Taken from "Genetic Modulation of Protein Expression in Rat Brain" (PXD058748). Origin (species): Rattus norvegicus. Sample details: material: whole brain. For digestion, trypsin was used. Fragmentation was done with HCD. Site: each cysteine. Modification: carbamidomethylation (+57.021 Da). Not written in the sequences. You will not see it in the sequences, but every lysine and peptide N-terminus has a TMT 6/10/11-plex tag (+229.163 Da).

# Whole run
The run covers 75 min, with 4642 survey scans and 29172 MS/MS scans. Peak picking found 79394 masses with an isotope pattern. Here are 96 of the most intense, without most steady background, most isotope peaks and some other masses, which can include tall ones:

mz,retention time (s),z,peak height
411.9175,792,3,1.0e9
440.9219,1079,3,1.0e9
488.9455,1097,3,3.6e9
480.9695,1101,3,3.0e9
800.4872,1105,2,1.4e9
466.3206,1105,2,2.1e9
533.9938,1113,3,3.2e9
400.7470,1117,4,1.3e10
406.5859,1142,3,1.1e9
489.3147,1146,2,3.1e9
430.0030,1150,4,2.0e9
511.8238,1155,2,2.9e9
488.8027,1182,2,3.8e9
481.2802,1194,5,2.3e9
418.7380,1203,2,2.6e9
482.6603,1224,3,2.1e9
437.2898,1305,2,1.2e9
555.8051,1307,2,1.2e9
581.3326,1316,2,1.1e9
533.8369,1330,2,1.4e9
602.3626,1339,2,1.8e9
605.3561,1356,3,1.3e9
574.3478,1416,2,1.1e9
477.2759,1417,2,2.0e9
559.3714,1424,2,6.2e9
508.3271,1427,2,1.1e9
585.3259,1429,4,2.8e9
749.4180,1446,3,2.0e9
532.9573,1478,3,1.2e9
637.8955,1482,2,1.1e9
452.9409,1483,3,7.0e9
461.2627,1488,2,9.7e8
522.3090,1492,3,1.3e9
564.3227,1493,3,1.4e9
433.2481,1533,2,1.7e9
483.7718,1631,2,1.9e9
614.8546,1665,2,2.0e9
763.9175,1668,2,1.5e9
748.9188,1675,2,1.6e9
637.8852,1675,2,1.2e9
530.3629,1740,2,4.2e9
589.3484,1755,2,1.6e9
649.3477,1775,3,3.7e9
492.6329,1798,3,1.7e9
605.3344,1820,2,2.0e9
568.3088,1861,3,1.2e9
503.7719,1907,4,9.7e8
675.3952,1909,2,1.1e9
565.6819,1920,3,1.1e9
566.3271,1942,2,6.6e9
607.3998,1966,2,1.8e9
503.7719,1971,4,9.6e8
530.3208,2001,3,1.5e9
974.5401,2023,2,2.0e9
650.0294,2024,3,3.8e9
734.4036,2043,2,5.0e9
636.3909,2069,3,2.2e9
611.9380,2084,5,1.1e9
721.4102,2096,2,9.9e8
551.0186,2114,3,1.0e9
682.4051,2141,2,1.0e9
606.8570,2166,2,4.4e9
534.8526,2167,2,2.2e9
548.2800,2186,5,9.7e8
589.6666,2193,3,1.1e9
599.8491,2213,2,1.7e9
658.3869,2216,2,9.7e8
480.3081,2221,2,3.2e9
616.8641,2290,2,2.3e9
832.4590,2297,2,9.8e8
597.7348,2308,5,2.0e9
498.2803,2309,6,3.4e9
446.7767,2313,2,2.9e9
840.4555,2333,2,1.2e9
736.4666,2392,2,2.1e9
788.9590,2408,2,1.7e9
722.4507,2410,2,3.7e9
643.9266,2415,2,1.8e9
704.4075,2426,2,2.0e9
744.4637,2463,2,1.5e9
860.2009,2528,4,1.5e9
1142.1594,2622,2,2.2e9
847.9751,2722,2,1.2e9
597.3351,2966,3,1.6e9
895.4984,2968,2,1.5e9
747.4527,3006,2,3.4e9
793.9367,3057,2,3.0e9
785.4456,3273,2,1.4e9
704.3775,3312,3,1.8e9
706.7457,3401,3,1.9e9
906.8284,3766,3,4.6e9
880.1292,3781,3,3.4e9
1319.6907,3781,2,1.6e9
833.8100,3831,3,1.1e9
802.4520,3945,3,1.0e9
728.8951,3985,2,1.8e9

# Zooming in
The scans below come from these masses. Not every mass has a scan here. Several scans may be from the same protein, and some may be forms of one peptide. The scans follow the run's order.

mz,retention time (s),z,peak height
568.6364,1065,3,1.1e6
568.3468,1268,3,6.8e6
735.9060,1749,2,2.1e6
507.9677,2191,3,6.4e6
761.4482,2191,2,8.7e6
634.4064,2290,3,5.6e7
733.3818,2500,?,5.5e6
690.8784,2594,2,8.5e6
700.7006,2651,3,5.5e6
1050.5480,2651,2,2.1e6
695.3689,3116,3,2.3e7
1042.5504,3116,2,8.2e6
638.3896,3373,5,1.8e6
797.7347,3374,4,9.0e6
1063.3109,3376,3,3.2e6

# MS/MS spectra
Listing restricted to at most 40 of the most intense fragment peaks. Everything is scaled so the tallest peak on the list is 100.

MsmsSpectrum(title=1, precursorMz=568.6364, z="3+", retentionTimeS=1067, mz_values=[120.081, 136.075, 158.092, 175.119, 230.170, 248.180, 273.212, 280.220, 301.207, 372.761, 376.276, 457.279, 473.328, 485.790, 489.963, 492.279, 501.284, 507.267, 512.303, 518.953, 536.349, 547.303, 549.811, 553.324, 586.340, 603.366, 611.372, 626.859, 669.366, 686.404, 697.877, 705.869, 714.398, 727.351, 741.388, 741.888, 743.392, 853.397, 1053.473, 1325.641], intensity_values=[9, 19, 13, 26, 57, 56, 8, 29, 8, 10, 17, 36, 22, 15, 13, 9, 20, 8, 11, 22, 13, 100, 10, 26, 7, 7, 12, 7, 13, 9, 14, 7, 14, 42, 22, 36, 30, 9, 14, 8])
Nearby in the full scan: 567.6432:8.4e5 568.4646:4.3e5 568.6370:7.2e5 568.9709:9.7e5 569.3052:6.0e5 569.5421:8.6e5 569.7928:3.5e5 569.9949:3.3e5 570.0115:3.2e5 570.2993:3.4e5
Interpreted peaks: 120.08 [immonium F], 136.08 [immonium Y], 158.09 [y1-NH3], 175.12 [y1], 230.17 [tag ion], 507.27 [y5], 547.30 [prec-CH4SO 3+], 727.35 [y7], 1053.47 [y10-CH4SO]
Possible identities: {"KM[+15.9949]QDGYFGGAR": 0.90}
Protein: Phosphorylase b kinase regulatory subunit alpha, skeletal muscle isoform (Phka1, Q64649)

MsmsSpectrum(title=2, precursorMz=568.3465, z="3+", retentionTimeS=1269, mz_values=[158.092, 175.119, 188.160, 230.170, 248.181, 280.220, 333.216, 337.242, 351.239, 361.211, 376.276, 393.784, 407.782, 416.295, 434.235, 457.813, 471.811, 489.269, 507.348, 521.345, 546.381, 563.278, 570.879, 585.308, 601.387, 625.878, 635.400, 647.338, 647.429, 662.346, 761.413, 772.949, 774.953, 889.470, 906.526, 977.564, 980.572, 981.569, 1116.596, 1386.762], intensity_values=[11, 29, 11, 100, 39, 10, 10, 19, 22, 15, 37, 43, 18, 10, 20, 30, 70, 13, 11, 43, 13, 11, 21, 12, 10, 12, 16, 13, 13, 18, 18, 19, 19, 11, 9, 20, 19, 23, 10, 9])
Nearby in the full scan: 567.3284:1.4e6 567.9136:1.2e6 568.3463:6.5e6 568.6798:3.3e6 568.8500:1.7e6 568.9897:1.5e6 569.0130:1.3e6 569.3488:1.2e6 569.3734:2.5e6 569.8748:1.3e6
Interpreted peaks: 158.09 [y1-NH3], 175.12 [y1], 230.17 [tag ion], 351.24 [b2 2+], 407.78 [b3 2+], 434.24 [y4], 471.81 [b4 2+], 521.35 [b5 2+], 563.28 [y5], 570.88 [b6 2+], 635.40 [b7 2+], 662.35 [y6], 761.41 [y7], 889.47 [y8], 1116.60 [y10]
Possible identities: {"KNLQVVETSAR": 0.99}
Protein: Rho GTPase-activating protein 35 (Arhgap35, P81128)

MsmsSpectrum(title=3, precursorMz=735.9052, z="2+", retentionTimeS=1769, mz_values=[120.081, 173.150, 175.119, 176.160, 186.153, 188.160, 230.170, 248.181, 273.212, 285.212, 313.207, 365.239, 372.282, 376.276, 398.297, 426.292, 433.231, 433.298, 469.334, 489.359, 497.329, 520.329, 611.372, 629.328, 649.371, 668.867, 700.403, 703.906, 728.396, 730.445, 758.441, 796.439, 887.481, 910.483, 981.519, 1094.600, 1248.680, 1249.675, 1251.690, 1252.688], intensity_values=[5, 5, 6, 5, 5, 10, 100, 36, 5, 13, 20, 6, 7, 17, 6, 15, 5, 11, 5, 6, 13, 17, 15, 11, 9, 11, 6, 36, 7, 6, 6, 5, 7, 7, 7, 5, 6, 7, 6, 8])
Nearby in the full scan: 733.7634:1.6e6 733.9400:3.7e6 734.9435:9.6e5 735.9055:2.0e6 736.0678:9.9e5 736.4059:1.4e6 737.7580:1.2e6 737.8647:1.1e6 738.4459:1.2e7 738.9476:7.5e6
Interpreted peaks: 120.08 [immonium F], 230.17 [tag ion], 376.28 [y1], 426.29 [b2-CH4SO], 433.30 [y2], 497.33 [b3-CH4SO], 520.33 [y3], 611.37 [b4-CH4SO], 649.37 [y4], 703.91 [prec-CH4SO 2+], 758.44 [b5-CH4SO], 796.44 [y5], 887.48 [b6-CH4SO], 910.48 [y6], 981.52 [y7], 1094.60 [y8]
Possible identities: {"M[+15.9949]LANFESGK": 0.99}
Protein: Probable ATP-dependent RNA helicase DDX23 (Ddx23, A6KC96)

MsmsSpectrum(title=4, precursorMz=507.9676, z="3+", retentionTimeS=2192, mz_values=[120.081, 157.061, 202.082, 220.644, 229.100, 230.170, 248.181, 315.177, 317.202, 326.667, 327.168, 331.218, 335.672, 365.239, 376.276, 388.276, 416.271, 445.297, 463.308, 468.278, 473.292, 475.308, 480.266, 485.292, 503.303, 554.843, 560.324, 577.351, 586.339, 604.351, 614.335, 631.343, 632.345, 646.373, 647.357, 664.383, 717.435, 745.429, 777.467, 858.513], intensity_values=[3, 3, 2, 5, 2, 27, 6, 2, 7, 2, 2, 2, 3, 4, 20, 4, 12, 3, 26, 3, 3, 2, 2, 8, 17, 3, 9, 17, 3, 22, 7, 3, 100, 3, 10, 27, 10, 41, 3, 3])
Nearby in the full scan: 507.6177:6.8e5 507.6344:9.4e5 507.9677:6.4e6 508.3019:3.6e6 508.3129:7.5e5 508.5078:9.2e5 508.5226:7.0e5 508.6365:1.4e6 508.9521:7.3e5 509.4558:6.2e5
Interpreted peaks: 202.08 [int. SN], 230.17 [tag ion], 317.20 [b1], 376.28 [y1], 388.28 [a2], 416.27 [b2], 445.30 [y2-H2O], 463.31 [y2], 475.31 [a3], 485.29 [b3-H2O], 503.30 [b3], 560.32 [y3-NH3], 577.35 [y3], 604.35 [a4], 614.34 [b4-H2O], 632.35 [b4], 646.37 [y4-H2O], 647.36 [y4-NH3], 664.38 [y4], 717.44 [a5], 745.43 [b5], 777.47 [y5], 858.51 [b6]
Possible identities: {"SVSELLSNSK": 0.99}
Protein: E3 ubiquitin-protein ligase HACE1 (Hace1, D3ZBM7)

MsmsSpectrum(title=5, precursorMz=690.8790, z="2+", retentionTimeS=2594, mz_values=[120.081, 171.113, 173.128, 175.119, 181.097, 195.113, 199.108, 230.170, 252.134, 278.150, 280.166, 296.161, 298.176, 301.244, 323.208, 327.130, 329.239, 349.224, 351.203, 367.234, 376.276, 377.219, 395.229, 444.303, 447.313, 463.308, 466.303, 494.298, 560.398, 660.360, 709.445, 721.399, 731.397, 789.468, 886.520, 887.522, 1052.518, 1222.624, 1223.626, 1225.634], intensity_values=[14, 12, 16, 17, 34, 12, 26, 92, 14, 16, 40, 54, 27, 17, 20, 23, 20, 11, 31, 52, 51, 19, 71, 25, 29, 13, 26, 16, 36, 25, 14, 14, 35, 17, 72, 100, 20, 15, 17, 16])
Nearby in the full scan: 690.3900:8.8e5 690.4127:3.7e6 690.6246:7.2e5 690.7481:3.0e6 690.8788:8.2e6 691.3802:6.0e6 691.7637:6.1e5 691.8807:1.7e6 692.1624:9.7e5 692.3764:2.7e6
Interpreted peaks: 120.08 [immonium F], 175.12 [y1], 230.17 [tag ion], 301.24 [a1], 329.24 [b1], 660.36 [b4], 721.40 [y6], 731.40 [b5], 1052.52 [y9]
Possible identities: {"VMAEAFQSLR": 0.90}
Protein: Glutamate receptor 1 (Gria1, P19490)

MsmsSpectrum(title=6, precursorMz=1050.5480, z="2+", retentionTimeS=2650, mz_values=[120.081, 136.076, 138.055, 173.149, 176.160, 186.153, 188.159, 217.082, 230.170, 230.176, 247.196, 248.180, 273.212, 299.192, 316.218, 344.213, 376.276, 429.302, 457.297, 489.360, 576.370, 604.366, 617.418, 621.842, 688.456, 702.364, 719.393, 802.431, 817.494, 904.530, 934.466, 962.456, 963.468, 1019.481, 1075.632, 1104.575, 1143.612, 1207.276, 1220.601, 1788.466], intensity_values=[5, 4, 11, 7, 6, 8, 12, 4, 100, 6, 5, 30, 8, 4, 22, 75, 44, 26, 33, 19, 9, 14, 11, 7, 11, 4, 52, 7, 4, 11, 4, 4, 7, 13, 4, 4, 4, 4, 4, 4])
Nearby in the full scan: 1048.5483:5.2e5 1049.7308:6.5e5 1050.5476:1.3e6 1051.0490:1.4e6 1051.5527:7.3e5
Interpreted peaks: 120.08 [immonium F], 217.08 [int. SE], 230.17 [tag ion], 316.22 [a1], 344.21 [b1], 376.28 [y1], 429.30 [a2], 457.30 [b2], 489.36 [y2], 576.37 [a3], 604.37 [b3], 617.42 [y3], 688.46 [y4], 702.36 [b4-NH3], 719.39 [b4], 802.43 [b5-CH4SO], 817.49 [y5], 904.53 [y6], 962.46 [b6-CH4SO], 1019.48 [b7-CH4SO]
Possible identities: {"NLFDM[+15.9949]CGISEAQLK": 0.99}
Protein: Actin nucleation-promoting factor WASL (Wasl, O08816)

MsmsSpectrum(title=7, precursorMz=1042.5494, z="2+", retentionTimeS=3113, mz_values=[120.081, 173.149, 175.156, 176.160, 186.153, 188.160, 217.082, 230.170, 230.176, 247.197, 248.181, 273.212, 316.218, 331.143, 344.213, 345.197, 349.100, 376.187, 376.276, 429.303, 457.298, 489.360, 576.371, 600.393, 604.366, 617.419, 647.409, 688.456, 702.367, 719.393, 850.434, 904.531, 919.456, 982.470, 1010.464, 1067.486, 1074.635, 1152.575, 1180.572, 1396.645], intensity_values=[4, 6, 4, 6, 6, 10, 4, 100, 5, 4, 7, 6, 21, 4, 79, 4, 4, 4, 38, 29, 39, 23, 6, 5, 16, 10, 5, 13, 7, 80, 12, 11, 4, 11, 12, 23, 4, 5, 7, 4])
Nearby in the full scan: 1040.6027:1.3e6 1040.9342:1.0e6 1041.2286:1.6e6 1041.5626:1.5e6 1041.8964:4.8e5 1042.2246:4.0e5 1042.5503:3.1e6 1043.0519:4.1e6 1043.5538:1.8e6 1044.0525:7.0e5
Relative to scan 6, this peptide measures about 16.00 Da lighter. The peaks in common include that scan's b2, b3, b4, y1, y2, y3, y4 and y6.
Interpreted peaks: 120.08 [immonium F], 217.08 [int. SE], 230.17 [tag ion], 316.22 [a1], 331.14 [int. CGI], 344.21 [b1], 349.10 [int. MCG], 376.19 [int. LFD], 376.28 [y1], 429.30 [a2], 457.30 [b2], 489.36 [y2], 576.37 [a3], 600.39 [y3-NH3], 604.37 [b3], 617.42 [y3], 688.46 [y4], 702.37 [b4-NH3], 719.39 [b4], 850.43 [b5], 904.53 [y6], 982.47 [a6], 1010.46 [b6], 1067.49 [b7], 1074.64 [y8], 1152.58 [a8], 1180.57 [b8], 1396.65 [b10]
Possible identities: {"NLFDMCGISEAQLK": 0.99}
Protein: Actin nucleation-promoting factor WASL (Wasl, O08816)

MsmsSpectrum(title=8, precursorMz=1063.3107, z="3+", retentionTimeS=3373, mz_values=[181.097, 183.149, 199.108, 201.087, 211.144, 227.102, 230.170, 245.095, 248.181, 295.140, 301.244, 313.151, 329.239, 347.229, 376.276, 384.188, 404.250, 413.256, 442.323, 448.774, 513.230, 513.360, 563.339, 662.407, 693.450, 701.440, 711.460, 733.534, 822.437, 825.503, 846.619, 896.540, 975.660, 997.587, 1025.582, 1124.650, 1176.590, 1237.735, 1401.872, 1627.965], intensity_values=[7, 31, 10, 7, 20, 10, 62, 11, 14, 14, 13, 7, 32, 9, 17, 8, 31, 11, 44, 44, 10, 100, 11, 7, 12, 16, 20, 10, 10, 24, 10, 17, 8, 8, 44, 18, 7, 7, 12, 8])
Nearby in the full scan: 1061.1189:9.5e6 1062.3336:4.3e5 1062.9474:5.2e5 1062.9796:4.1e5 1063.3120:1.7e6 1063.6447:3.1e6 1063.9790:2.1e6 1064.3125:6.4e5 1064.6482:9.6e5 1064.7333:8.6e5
Interpreted peaks: 181.10 [int. PT-H2O], 183.15 [int. LP-CO], 199.11 [int. PT], 201.09 [int. AE], 211.14 [int. LP], 227.10 [int. PE], 230.17 [tag ion], 295.14 [int. PTN-H2O], 301.24 [a1], 313.15 [int. PTN], 329.24 [b1], 376.28 [y1], 384.19 [int. APTN], 442.32 [b2], 513.23 [int. PTNAE], 513.36 [b3], 693.45 [b5-H2O], 701.44 [y8 2+], 711.46 [b5], 733.53 [y2], 825.50 [b6], 846.62 [y3], 896.54 [b7], 975.66 [y4], 997.59 [a8], 1025.58 [b8], 1124.65 [b9], 1237.74 [b10], 1401.87 [y8], 1627.97 [y10]
Possible identities: {"VIAPTNAEVLPILPEPESLELKK": 0.99}
Protein: MAP kinase-activating death domain protein (Madd, O08873)

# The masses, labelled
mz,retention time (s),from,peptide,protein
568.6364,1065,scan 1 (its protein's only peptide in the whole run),KM[+15.9949]QDGYFGGAR,Phka1 (rests on one peptide)
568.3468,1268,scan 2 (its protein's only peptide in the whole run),KNLQVVETSAR,Arhgap35 (rests on one peptide)
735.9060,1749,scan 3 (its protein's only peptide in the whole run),M[+15.9949]LANFESGK,Ddx23 (rests on one peptide)
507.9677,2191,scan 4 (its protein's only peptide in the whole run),SVSELLSNSK,Hace1 (rests on one peptide)
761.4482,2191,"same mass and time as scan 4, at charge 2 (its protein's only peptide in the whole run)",SVSELLSNSK,Hace1 (rests on one peptide)
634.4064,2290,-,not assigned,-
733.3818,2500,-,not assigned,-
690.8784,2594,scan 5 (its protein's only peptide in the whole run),VMAEAFQSLR,Gria1 (rests on one peptide)
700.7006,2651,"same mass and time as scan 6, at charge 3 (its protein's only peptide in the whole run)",NLFDM[+15.9949]CGISEAQLK,Wasl (rests on one peptide)
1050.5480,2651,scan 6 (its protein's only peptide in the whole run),NLFDM[+15.9949]CGISEAQLK,Wasl (rests on one peptide)
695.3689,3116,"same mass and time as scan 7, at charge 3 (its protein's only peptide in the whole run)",NLFDMCGISEAQLK,Wasl (rests on one peptide)
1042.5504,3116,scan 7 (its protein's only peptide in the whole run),NLFDMCGISEAQLK,Wasl (rests on one peptide)
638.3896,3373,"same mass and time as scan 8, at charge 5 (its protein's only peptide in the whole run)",VIAPTNAEVLPILPEPESLELKK,Madd (rests on one peptide)
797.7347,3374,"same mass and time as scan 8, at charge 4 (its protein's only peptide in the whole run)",VIAPTNAEVLPILPEPESLELKK,Madd (rests on one peptide)
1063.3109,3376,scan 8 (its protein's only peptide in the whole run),VIAPTNAEVLPILPEPESLELKK,Madd (rests on one peptide)